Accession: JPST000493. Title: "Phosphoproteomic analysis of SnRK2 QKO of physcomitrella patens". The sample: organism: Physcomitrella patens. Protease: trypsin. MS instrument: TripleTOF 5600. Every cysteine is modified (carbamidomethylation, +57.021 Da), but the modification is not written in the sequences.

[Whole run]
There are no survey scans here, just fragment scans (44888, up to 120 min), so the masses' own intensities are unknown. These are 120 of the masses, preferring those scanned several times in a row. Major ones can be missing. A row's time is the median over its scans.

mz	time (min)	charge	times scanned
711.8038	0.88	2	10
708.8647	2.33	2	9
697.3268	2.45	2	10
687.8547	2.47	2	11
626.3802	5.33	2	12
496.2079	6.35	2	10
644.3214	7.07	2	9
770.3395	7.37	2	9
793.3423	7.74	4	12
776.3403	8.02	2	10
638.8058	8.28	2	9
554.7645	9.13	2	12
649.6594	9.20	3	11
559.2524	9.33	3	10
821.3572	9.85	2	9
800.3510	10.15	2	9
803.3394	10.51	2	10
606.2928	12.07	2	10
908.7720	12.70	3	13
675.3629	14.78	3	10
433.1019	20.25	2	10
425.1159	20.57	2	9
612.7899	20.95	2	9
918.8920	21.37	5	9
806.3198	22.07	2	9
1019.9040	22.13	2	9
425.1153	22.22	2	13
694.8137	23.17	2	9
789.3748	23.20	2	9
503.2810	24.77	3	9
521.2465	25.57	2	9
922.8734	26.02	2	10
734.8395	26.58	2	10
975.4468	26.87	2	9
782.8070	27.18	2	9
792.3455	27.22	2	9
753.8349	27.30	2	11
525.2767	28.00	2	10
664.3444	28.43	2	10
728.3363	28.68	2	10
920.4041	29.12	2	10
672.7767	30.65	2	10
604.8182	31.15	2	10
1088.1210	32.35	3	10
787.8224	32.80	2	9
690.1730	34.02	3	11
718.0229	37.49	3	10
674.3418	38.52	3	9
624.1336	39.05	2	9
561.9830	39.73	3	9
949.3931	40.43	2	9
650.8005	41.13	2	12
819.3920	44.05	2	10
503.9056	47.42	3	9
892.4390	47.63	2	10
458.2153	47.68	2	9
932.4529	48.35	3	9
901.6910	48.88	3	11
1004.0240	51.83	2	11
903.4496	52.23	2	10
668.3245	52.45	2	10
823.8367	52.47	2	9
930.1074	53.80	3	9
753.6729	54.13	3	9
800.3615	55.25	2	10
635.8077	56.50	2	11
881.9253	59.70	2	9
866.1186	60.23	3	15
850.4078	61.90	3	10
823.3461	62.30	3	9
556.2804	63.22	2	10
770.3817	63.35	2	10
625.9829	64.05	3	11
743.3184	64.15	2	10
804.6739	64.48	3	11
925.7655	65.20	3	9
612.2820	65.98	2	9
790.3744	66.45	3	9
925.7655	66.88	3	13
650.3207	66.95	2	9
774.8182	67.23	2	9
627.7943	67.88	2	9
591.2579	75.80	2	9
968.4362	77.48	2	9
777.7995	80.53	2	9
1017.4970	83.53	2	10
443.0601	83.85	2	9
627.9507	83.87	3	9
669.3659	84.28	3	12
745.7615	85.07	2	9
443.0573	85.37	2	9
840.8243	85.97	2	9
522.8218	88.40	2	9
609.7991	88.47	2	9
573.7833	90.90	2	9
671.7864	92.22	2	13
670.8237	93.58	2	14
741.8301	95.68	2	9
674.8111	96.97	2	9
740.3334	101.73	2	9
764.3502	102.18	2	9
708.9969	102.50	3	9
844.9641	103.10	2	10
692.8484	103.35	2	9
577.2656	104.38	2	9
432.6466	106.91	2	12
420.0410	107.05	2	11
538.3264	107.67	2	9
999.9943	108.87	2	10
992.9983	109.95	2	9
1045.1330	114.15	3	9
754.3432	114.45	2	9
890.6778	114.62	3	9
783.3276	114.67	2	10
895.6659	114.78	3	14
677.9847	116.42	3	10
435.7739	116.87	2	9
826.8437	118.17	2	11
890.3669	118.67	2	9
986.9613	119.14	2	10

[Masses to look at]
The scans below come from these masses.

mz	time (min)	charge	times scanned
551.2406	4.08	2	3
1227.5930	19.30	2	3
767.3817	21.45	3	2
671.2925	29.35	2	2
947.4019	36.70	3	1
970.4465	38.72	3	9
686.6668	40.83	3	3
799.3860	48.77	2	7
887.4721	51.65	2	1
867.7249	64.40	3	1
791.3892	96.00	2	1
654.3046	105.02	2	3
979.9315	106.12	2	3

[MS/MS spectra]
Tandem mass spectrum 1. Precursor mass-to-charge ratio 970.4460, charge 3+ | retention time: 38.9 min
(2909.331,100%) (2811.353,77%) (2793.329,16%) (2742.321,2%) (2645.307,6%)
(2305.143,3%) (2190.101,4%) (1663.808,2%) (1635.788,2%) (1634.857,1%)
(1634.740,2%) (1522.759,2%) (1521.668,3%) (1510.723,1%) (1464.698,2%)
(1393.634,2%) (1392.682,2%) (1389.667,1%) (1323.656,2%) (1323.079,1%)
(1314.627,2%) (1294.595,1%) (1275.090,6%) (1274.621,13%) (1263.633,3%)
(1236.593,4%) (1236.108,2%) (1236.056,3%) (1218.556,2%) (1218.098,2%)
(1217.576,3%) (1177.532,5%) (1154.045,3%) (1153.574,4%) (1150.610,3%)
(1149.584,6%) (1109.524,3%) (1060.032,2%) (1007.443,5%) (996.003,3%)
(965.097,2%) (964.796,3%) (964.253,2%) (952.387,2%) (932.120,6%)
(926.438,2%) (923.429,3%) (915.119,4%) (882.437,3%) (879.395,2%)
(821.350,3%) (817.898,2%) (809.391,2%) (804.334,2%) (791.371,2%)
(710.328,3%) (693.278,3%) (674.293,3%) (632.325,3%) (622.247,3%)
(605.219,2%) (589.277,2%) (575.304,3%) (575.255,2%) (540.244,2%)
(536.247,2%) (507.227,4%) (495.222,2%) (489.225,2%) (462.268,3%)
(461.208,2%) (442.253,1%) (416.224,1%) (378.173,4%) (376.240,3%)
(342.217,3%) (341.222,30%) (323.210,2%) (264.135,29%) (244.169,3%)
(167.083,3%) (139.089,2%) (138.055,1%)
Peaks accounted for:
244.169: y2 +PK
341.222: y3 +P
1149.584: y11
575.304: y11^2
1263.633: y12 +N
632.325: y12^2
1392.682: y13 +E
817.898: y15^2 +LE
996.003: y19^2
1060.032: y20^2 +Q
2190.101: y21 +A
2305.143: y22 +D
1217.576: y23^2 +E
1274.621: y24^2 +N
2645.307: y25 +P
2742.321: y26 +P
323.210: y3-H2O
809.391: y15-NH3^2
1314.627: y25-NH3^2
167.083: b2-H3PO4
264.135: b3-H3PO4
378.173: b4-H3PO4
507.227: b5-H3PO4
622.247: b6-H3PO4
693.278: b7-H3PO4
821.350: b8-H3PO4
1007.443: b10-H3PO4
1177.532: b12-H3PO4
1236.056: b24-H3PO4^2
2909.331: parent
Assignment: S[Phospho]PPNEDAQSVAVLEENPTGHSETVPPK
Certainty: 99%

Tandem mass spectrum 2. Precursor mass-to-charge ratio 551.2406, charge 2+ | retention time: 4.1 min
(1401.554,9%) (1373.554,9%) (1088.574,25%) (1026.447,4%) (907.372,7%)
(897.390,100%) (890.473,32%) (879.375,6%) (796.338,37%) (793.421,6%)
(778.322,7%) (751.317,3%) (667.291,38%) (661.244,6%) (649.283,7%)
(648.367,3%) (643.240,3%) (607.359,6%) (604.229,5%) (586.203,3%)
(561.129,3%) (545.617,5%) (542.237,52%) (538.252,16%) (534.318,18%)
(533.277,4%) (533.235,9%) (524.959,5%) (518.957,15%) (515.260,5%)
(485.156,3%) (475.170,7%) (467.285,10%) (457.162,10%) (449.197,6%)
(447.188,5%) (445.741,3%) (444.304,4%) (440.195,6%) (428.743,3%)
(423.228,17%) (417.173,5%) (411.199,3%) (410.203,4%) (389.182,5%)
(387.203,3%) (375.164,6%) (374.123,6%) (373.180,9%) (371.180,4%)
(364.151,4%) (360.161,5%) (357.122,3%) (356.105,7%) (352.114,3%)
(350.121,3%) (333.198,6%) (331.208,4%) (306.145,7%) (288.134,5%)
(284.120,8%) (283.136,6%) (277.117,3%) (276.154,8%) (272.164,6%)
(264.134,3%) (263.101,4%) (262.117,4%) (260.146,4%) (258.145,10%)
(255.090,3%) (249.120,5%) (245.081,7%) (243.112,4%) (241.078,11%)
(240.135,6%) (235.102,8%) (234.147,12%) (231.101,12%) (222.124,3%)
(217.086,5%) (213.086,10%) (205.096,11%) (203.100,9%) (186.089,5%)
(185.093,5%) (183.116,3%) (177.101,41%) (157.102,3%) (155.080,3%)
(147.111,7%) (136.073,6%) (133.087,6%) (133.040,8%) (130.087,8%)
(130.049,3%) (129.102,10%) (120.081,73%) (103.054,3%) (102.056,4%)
Peaks accounted for:
147.111: y1 +K
276.154: y2 +E
423.228: y3 +F
538.252: y4 +D
667.291: y5 +E
796.338: y6 +E
897.390: y7 +T
449.197: y7^2
205.096: b2 +GF
306.145: b3 +T
129.102: y1-H2O
130.087: y1-NH3
258.145: y2-H2O
649.283: y5-H2O
778.322: y6-H2O
879.375: y7-H2O
440.195: y7-H2O^2
1026.447: y8-H2O
288.134: b3-H2O
417.173: b4-H2O
661.244: b6-H2O
177.101: a2
542.237: parent-H2O^2
263.101: int DF
277.117: int FE
475.170: int TEED
102.056: imm(E)
120.081: imm(F)
Assignment: GFTEEDFEK
Certainty: 99%

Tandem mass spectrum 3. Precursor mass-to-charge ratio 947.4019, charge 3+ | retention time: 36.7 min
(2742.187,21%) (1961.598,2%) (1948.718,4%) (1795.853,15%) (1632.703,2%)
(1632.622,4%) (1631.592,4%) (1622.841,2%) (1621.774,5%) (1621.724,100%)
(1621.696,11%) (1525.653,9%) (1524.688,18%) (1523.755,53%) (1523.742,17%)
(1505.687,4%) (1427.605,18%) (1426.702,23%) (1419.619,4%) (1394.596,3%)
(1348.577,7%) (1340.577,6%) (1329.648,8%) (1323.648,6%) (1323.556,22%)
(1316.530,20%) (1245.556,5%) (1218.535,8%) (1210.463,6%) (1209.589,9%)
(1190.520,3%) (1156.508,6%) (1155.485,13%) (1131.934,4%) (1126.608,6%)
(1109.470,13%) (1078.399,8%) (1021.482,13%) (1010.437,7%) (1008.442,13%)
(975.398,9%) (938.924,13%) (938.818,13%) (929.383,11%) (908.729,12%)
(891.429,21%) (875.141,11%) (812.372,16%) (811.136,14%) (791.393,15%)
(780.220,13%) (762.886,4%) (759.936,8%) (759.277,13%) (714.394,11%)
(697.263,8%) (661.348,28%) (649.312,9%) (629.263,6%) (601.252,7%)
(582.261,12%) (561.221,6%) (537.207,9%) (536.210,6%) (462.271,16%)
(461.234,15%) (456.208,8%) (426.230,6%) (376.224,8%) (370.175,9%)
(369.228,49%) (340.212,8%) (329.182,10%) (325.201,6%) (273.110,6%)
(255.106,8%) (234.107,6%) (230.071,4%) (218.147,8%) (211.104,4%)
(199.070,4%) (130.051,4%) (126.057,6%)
Peaks accounted for:
218.147: y2 +AK
461.234: y4 +NE
661.348: y6 +SL
891.429: y8 +TE
1316.530: y11 +S[Phospho]EE
1631.592: y14 +DAE
230.071: b2 +DN
1008.442: b10
1109.470: b11 +T
1323.556: b13 +VD
1394.596: b14 +A
1948.718: b18
329.182: y3-H2O
1218.535: y11-H3PO4
1632.703: y15-H3PO4
1190.520: b12-H2O
273.110: a3
Assignment: DNALDHAGVDTVDAES[Phospho]EETESLNEAK at M+1
Certainty: 90%

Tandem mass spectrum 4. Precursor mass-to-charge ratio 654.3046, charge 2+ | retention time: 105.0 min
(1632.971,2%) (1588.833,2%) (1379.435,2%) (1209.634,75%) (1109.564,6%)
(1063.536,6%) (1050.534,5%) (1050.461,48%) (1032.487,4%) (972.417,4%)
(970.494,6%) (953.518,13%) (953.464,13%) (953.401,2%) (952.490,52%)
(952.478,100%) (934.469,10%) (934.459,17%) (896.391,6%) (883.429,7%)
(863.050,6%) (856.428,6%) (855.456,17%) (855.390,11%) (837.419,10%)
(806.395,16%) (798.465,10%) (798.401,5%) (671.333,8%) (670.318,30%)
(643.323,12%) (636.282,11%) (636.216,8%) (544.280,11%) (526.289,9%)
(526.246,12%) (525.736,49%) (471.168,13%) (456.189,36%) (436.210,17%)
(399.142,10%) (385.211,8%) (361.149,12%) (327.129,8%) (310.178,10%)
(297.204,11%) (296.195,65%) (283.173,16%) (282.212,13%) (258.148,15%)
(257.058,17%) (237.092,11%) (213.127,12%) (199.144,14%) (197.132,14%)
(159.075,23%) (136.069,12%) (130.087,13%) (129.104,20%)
Peaks accounted for:
310.178: y2 +YK
544.280: y4 +FS
896.391: y7 +KGS[Phospho]
953.401: y8 +G
1050.461: y9 +P
525.736: y9^2
159.075: b2 +TG
258.148: b3 +V
129.104: y1-H2O
130.087: y1-NH3
670.318: y6-H3PO4
798.401: y7-H3PO4
952.490: y9-H3PO4
526.289: y10-H3PO4^2
1063.536: b11-H3PO4
Assignment: TGVPGKGS[Phospho]FSYK
Certainty: 95%

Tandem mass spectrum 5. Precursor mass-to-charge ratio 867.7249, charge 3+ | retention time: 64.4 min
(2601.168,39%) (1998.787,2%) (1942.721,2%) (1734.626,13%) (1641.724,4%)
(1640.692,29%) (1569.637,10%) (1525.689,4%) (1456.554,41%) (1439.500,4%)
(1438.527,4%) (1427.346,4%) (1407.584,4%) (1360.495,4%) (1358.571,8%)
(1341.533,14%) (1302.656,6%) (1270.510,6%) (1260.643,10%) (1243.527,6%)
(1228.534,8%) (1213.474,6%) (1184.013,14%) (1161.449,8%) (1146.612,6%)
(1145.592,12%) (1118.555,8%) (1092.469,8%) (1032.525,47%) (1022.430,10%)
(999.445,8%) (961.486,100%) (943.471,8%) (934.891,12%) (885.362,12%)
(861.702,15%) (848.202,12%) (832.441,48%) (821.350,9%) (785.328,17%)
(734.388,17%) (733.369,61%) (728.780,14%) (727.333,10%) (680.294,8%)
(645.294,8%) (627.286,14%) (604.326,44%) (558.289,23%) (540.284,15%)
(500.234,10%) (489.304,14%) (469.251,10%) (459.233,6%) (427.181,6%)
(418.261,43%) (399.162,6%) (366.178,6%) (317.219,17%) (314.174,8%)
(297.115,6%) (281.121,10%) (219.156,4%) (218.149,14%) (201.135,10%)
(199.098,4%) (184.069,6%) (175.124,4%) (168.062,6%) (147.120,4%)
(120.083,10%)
Peaks accounted for:
218.149: y2 +AK
317.219: y3 +V
418.261: y4 +T
489.304: y5 +A
604.326: y6 +D
733.369: y7 +E
832.441: y8 +V
961.486: y9 +E
1032.525: y10 +A
1145.592: y11 +L
1260.643: y12 +D
1022.430: y19^2
558.289: b7
1270.510: b13
1341.533: b14 +A
1456.554: b15 +D
1569.637: b16 +L
1640.692: b17 +A
943.471: y9-H2O
1228.534: y24-NH3^2
540.284: b7-H2O
1358.571: b15-H3PO4
1438.527: b15-H2O
2601.168: parent
Assignment: AGSGATLSQS[Phospho]NSEADLAEVEDATVAK
Certainty: 35%
Runners-up: AGSGATLSQSNS[Phospho]EADLAEVEDATVAK (30%); AGSGATLS[Phospho]QSNSEADLAEVEDATVAK (30%)
The site of the modification is ambiguous.

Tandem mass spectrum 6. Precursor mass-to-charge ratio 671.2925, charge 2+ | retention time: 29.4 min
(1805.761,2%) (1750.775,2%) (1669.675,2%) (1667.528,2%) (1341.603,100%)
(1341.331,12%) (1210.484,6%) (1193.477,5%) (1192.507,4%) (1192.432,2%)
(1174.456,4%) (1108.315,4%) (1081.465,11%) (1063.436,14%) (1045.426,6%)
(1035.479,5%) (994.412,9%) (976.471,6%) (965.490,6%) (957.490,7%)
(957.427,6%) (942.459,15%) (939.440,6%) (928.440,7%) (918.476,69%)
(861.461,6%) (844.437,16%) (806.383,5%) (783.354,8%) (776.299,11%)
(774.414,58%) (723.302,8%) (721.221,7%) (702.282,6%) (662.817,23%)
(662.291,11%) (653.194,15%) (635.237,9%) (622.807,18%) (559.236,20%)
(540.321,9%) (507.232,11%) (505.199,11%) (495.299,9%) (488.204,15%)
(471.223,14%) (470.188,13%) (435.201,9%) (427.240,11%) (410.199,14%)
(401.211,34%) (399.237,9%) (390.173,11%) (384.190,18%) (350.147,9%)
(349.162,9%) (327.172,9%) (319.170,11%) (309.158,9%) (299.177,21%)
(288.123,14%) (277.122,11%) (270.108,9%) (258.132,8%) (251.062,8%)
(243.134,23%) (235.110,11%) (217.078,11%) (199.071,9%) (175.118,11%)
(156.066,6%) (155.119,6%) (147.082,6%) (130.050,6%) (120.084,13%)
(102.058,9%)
Peaks accounted for:
435.201: y4
783.354: y7 +SFN
288.123: b3 +EGT
488.204: b5 +AE
559.236: b6 +A
994.412: b10
1081.465: b11 +S
1210.484: b12 +E
243.134: y2-H2O
270.108: b3-H2O
470.188: b5-H2O
1063.436: b11-H2O
1193.477: b12-NH3
662.291: parent-H2O^2
120.084: imm(F)
Assignment: EGTAEASFNSSEL
Certainty: 99%

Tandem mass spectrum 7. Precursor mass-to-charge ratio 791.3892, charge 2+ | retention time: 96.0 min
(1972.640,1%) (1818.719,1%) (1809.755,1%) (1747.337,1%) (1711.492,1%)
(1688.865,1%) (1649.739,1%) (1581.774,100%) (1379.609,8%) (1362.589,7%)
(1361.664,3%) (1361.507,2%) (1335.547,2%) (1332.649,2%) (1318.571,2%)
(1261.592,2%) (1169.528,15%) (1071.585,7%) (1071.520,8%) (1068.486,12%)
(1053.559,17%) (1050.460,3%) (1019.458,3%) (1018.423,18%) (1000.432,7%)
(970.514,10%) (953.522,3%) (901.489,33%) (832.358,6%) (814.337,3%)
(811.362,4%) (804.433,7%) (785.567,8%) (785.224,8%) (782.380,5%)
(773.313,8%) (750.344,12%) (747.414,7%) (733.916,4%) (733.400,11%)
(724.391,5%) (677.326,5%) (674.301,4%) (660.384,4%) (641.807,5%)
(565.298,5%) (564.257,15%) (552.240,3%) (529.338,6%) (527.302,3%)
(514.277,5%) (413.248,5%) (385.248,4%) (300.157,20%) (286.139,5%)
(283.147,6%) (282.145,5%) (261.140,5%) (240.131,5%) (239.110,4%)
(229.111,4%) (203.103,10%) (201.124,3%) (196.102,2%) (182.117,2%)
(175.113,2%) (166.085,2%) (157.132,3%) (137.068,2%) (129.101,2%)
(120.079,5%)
Peaks accounted for:
529.338: y4
660.384: y5 +M
747.414: y6 +S
804.433: y7 +G
901.489: y8 +P
1068.486: y9 +S[Phospho]
1169.528: y10 +T
641.807: y11^2 +L
677.326: y12^2 +A
300.157: b3 +EVA
514.277: b5 +LT
970.514: y9-H3PO4
1050.460: y9-H2O
282.145: b3-H2O
201.124: a2
782.380: parent-H2O^2
Assignment: EVALTS[Phospho]PGSMLQLR
Certainty: 99%

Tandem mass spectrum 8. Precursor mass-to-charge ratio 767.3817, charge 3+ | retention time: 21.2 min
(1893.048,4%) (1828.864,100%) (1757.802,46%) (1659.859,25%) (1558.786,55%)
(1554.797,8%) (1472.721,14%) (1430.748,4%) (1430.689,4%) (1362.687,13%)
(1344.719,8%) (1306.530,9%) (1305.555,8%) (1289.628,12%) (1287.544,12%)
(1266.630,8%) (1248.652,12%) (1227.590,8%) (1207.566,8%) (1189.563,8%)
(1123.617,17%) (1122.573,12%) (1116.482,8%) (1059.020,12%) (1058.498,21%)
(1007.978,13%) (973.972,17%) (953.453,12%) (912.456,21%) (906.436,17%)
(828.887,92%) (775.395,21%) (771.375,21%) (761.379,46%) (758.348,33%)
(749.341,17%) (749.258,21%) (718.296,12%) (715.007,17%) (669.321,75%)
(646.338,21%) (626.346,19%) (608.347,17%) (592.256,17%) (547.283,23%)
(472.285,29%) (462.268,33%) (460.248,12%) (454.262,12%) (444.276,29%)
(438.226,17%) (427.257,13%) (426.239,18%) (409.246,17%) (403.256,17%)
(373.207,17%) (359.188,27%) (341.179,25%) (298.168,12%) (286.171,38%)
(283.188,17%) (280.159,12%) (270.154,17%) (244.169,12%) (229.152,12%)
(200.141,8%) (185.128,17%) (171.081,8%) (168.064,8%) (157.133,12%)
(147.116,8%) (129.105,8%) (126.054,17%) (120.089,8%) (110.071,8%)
Peaks accounted for:
547.283: y5
775.395: y7 +EV
912.456: y8 +H
1122.573: y10 +PL
828.887: y15^2
1757.802: y16 +T
1828.864: y17 +A
1007.978: y19^2 +SV
1058.498: y20^2 +T
185.128: b2 +LA
286.171: b3 +T
373.207: b4 +S
472.285: b5 +V
359.188: y3-NH3
1248.652: y12-H3PO4
1362.687: y13-H3PO4
1558.786: y15-H3PO4
1659.859: y16-H3PO4
906.436: y17-NH3^2
454.262: b5-H2O
626.346: b7-H2O
157.133: a2
444.276: a5
761.379: parent-H2O^3
110.071: imm(H)
Assignment: LATSVATPVNGS[Phospho]PLHEVNGTQK
Certainty: 99%

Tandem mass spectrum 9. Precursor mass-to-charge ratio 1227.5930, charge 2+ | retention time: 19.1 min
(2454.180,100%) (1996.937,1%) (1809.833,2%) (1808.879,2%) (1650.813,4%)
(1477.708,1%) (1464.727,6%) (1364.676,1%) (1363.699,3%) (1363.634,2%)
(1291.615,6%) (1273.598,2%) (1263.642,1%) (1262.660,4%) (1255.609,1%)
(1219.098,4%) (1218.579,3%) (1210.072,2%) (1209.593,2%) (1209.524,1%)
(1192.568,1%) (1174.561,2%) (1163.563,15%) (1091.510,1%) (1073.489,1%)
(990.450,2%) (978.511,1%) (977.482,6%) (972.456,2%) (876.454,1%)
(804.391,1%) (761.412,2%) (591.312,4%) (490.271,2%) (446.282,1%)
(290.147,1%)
Peaks accounted for:
290.147: y2 +DR
490.271: y4 +SL
591.312: y5 +T
761.412: y7 +GL
876.454: y8 +D
977.482: y9 +T
1163.563: y10 +W
1262.660: y11 +V
1363.699: y12 +T
1464.727: y13 +T
1650.813: y14 +W
1808.879: y16 +GT
1996.937: y18 +ST
990.450: b10
1091.510: b11 +T
1192.568: b12 +T
1291.615: b13 +V
1477.708: b14 +W
972.456: b10-H2O
1073.489: b11-H2O
1273.598: b13-H2O
1218.579: parent-H2O^2
1219.098: parent-NH3^2
2454.180: parent
Assignment: VAAESSTGTWTTVWTDGLTSLDR
Certainty: 99%

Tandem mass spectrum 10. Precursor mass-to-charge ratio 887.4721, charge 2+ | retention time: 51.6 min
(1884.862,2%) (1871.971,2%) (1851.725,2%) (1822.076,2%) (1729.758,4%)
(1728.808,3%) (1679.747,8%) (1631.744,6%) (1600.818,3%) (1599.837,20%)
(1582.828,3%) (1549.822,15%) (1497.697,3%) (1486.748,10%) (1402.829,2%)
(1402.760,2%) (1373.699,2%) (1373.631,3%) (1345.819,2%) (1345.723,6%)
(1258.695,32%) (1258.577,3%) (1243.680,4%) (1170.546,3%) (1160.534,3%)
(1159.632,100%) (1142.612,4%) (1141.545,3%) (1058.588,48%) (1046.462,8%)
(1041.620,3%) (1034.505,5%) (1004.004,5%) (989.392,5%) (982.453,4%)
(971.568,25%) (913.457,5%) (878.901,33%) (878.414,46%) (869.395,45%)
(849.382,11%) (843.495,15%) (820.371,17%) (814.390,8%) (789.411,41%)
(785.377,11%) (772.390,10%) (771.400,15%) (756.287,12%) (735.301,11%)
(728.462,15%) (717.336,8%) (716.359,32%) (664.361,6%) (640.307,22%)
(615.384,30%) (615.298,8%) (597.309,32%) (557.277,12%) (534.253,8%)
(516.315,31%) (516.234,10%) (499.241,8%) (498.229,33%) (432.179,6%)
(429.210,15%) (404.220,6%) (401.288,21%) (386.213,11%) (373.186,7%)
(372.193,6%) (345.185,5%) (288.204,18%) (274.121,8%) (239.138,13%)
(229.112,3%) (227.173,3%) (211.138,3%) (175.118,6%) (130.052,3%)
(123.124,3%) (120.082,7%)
Peaks accounted for:
175.118: y1 +R
288.204: y2 +I
401.288: y3 +I
516.315: y4 +D
615.384: y5 +V
728.462: y6 +I
843.495: y7 +D
971.568: y8 +Q
1058.588: y9 +S
1159.632: y10 +T
1258.695: y11 +V
1345.723: y12 +S
1402.760: y13 +G
1549.822: y14 +F
372.193: b3 +[Gln->pyro-Glu]-QIF
429.210: b4 +G
716.359: b7 +SVT
1046.462: b10 +SQD
1373.631: b13 +IVD
1486.748: b14 +I
1599.837: b15 +I
1142.612: y10-NH3
664.361: y12-H2O^2
498.229: b5-H2O
597.309: b6-H2O
785.377: b8-H2O
913.457: b9-H2O
1141.545: b11-H2O
1582.828: b15-NH3
227.173: int II
120.082: imm(F)
Assignment: [Gln->pyro-Glu]-QIFGSVTSQDIVDIIR
Certainty: 99%

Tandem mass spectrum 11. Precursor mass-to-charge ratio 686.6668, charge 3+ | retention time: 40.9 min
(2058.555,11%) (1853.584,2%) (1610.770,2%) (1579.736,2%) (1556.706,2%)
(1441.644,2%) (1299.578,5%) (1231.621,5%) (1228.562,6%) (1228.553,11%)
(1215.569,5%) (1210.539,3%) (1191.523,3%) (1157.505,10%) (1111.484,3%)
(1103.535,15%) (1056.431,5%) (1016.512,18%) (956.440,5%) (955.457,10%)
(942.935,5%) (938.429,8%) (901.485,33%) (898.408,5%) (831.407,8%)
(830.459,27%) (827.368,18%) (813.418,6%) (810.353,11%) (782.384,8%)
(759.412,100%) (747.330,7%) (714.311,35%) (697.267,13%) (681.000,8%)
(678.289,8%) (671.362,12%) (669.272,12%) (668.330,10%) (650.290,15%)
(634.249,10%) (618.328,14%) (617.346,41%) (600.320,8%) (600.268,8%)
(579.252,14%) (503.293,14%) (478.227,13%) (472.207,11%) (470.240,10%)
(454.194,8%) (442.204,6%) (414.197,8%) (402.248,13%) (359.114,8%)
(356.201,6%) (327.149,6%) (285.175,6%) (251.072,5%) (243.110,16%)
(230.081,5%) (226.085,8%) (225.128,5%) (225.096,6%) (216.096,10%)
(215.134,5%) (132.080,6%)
Peaks accounted for:
402.248: y3 +NIR
503.293: y4 +T
617.346: y5 +N
759.412: y7 +AA
830.459: y8 +A
901.485: y9 +A
1016.512: y10 +D
1103.535: y11 +S
1231.621: y12 +Q
243.110: b2 +NQ
470.240: b4 +LN
714.311: b6 +DE
955.457: b8 +LQ
1157.505: b10 +SD
1228.553: b11 +A
1299.578: b12 +A
1441.644: b14 +AA
600.320: y5-NH3
813.418: y8-NH3
225.096: b2-H2O
226.085: b2-NH3
697.267: b6-NH3
810.353: b7-NH3
938.429: b8-NH3
1210.539: b11-H2O
681.000: parent-NH3^3
472.207: int LNDE
Assignment: NQLNDELQSDAAAANTNIR
Certainty: 99%

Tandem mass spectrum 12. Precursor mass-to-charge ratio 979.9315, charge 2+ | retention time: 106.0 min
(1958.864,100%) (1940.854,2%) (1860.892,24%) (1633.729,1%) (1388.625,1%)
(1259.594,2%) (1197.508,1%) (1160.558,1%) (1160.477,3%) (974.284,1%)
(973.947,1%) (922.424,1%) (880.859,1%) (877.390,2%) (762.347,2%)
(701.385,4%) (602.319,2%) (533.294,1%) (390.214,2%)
Peaks accounted for:
533.294: y5
877.390: y9
602.319: b6
701.385: b7 +V
1197.508: b11
1388.625: y14-H3PO4
1633.729: y17-H3PO4
1958.864: parent
Assignment: KVSASEVVS[Phospho]DDGGDGELSK
Certainty: 90%

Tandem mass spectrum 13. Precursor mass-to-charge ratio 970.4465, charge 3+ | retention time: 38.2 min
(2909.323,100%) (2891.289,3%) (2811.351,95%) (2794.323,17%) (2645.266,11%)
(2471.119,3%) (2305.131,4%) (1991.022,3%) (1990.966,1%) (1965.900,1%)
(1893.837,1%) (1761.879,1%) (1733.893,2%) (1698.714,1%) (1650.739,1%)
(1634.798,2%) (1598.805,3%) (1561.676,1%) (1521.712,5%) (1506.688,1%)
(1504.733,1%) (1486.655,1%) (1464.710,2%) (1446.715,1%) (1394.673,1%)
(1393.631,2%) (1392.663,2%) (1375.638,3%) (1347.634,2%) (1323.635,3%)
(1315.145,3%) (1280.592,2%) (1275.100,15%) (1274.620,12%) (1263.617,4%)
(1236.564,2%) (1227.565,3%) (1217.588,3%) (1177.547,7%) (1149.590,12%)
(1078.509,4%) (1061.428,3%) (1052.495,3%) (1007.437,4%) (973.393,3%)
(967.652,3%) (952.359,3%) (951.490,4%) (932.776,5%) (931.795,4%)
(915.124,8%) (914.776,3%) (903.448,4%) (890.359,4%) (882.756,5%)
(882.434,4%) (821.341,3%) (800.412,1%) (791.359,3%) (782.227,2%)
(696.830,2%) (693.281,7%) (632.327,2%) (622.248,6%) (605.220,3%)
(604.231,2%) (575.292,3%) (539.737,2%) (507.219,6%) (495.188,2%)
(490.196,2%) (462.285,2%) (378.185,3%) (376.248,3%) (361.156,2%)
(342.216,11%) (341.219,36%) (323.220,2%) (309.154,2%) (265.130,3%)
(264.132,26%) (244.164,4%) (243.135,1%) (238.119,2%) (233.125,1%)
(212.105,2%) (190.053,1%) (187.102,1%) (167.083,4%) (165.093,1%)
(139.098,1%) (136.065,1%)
Same precursor as scan 1. Shared peaks include scan 1's y11^2, y12, y12^2, y13, y22, y23^2, y24^2 and y25.
Peaks accounted for:
244.164: y2 +PK
341.219: y3 +P
951.490: y9
1149.590: y11 +PT
575.292: y11^2
1263.617: y12 +N
632.327: y12^2
1392.663: y13 +E
696.830: y13^2
1521.712: y14 +E
1634.798: y15 +L
1733.893: y16 +V
1991.022: y19 +SVA
2305.131: y22 +DAQ
1217.588: y23^2 +E
1274.620: y24^2 +N
2645.266: y25 +P
914.776: y26^3 +P
1375.638: y13-NH3
167.083: b2-H3PO4
264.132: b3-H3PO4
378.185: b4-H3PO4
507.219: b5-H3PO4
622.248: b6-H3PO4
693.281: b7-H3PO4
821.341: b8-H3PO4
1007.437: b10-H3PO4
1177.547: b12-H3PO4
2471.119: b24-H3PO4
2909.323: parent
309.154: int PPN
Assignment: S[Phospho]PPNEDAQSVAVLEENPTGHSETVPPK
Certainty: 99%

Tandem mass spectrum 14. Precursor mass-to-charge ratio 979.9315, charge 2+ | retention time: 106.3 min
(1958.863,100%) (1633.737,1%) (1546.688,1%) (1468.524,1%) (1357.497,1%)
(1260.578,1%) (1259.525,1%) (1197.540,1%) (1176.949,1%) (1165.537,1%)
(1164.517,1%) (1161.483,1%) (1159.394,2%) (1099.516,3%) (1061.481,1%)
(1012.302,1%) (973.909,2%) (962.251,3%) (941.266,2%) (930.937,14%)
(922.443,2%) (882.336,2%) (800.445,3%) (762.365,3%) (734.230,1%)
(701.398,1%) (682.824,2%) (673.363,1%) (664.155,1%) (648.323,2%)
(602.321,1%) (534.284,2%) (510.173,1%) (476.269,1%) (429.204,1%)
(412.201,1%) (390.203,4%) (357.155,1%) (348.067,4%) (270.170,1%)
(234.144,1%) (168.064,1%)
Peaks accounted for:
234.144: y2 +SK
476.269: y4 +EL
648.323: y6 +DG
762.365: y8 +GG
1159.394: y11 +S[Phospho]DD
602.321: b6
800.445: b8 +VV
1546.688: y16-H3PO4
1633.737: y17-H3PO4
1099.516: b11-H3PO4
930.937: parent-H3PO4^2
1958.863: parent
Assignment: KVSASEVVS[Phospho]DDGGDGELSK
Certainty: 90%

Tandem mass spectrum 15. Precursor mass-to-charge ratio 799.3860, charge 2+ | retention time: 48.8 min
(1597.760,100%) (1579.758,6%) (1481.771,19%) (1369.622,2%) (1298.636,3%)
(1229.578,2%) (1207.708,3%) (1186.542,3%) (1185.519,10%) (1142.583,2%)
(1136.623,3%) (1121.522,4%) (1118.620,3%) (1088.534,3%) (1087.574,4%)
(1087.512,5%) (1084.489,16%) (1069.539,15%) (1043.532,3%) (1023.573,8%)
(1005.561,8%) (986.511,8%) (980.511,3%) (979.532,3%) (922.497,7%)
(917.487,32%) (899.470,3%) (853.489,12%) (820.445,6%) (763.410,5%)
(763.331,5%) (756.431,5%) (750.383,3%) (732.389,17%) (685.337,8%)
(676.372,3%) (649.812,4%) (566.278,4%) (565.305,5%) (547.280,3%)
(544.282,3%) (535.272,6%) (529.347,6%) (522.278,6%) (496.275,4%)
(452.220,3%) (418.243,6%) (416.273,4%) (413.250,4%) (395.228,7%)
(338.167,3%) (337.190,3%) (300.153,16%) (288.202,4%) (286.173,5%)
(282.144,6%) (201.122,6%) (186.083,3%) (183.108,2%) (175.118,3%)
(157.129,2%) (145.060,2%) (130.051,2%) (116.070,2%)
Compared with scan 7, this peptide measures about 15.99 Da heavier. Recurring here: scan 7's b3 and y4. Moved by the same mass: that scan's y5 to 676.372, y6 to 763.410, y7 to 820.445, y8 to 917.487, y9 to 1084.489.
Peaks accounted for:
175.118: y1 +R
288.202: y2 +L
529.347: y4 +LQ
676.372: y5 +M[Oxidation]
763.410: y6 +S
820.445: y7 +G
917.487: y8 +P
1084.489: y9 +S[Phospho]
1185.519: y10 +T
1298.636: y11 +L
649.812: y11^2
685.337: y12^2 +A
300.153: b3 +EVA
756.431: y7-CH4SO
853.489: y8-CH4SO
899.470: y8-H2O
986.511: y9-H3PO4
1087.574: y10-H3PO4
544.282: y10-H3PO4^2
282.144: b3-H2O
395.228: b4-H2O
496.275: b5-H2O
201.122: a2
750.383: parent-H3PO4^2
1597.760: parent
286.173: int ALT
Assignment: EVALTS[Phospho]PGSM[Oxidation]LQLR
Certainty: 99%

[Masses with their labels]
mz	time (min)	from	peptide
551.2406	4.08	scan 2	GFTEEDFEK
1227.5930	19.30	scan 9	VAAESSTGTWTTVWTDGLTSLDR
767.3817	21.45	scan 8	LATSVATPVNGS[Phospho]PLHEVNGTQK
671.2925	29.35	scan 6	EGTAEASFNSSEL
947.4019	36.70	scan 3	DNALDHAGVDTVDAES[Phospho]EETESLNEAK at M+1
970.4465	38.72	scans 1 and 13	S[Phospho]PPNEDAQSVAVLEENPTGHSETVPPK
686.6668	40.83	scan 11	NQLNDELQSDAAAANTNIR
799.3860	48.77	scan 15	EVALTS[Phospho]PGSM[Oxidation]LQLR
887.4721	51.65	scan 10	[Gln->pyro-Glu]-QIFGSVTSQDIVDIIR
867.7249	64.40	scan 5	AGSGATLSQS[Phospho]NSEADLAEVEDATVAK (site uncertain)
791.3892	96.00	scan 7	EVALTS[Phospho]PGSMLQLR
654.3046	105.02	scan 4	TGVPGKGS[Phospho]FSYK
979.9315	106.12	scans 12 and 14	KVSASEVVS[Phospho]DDGGDGELSK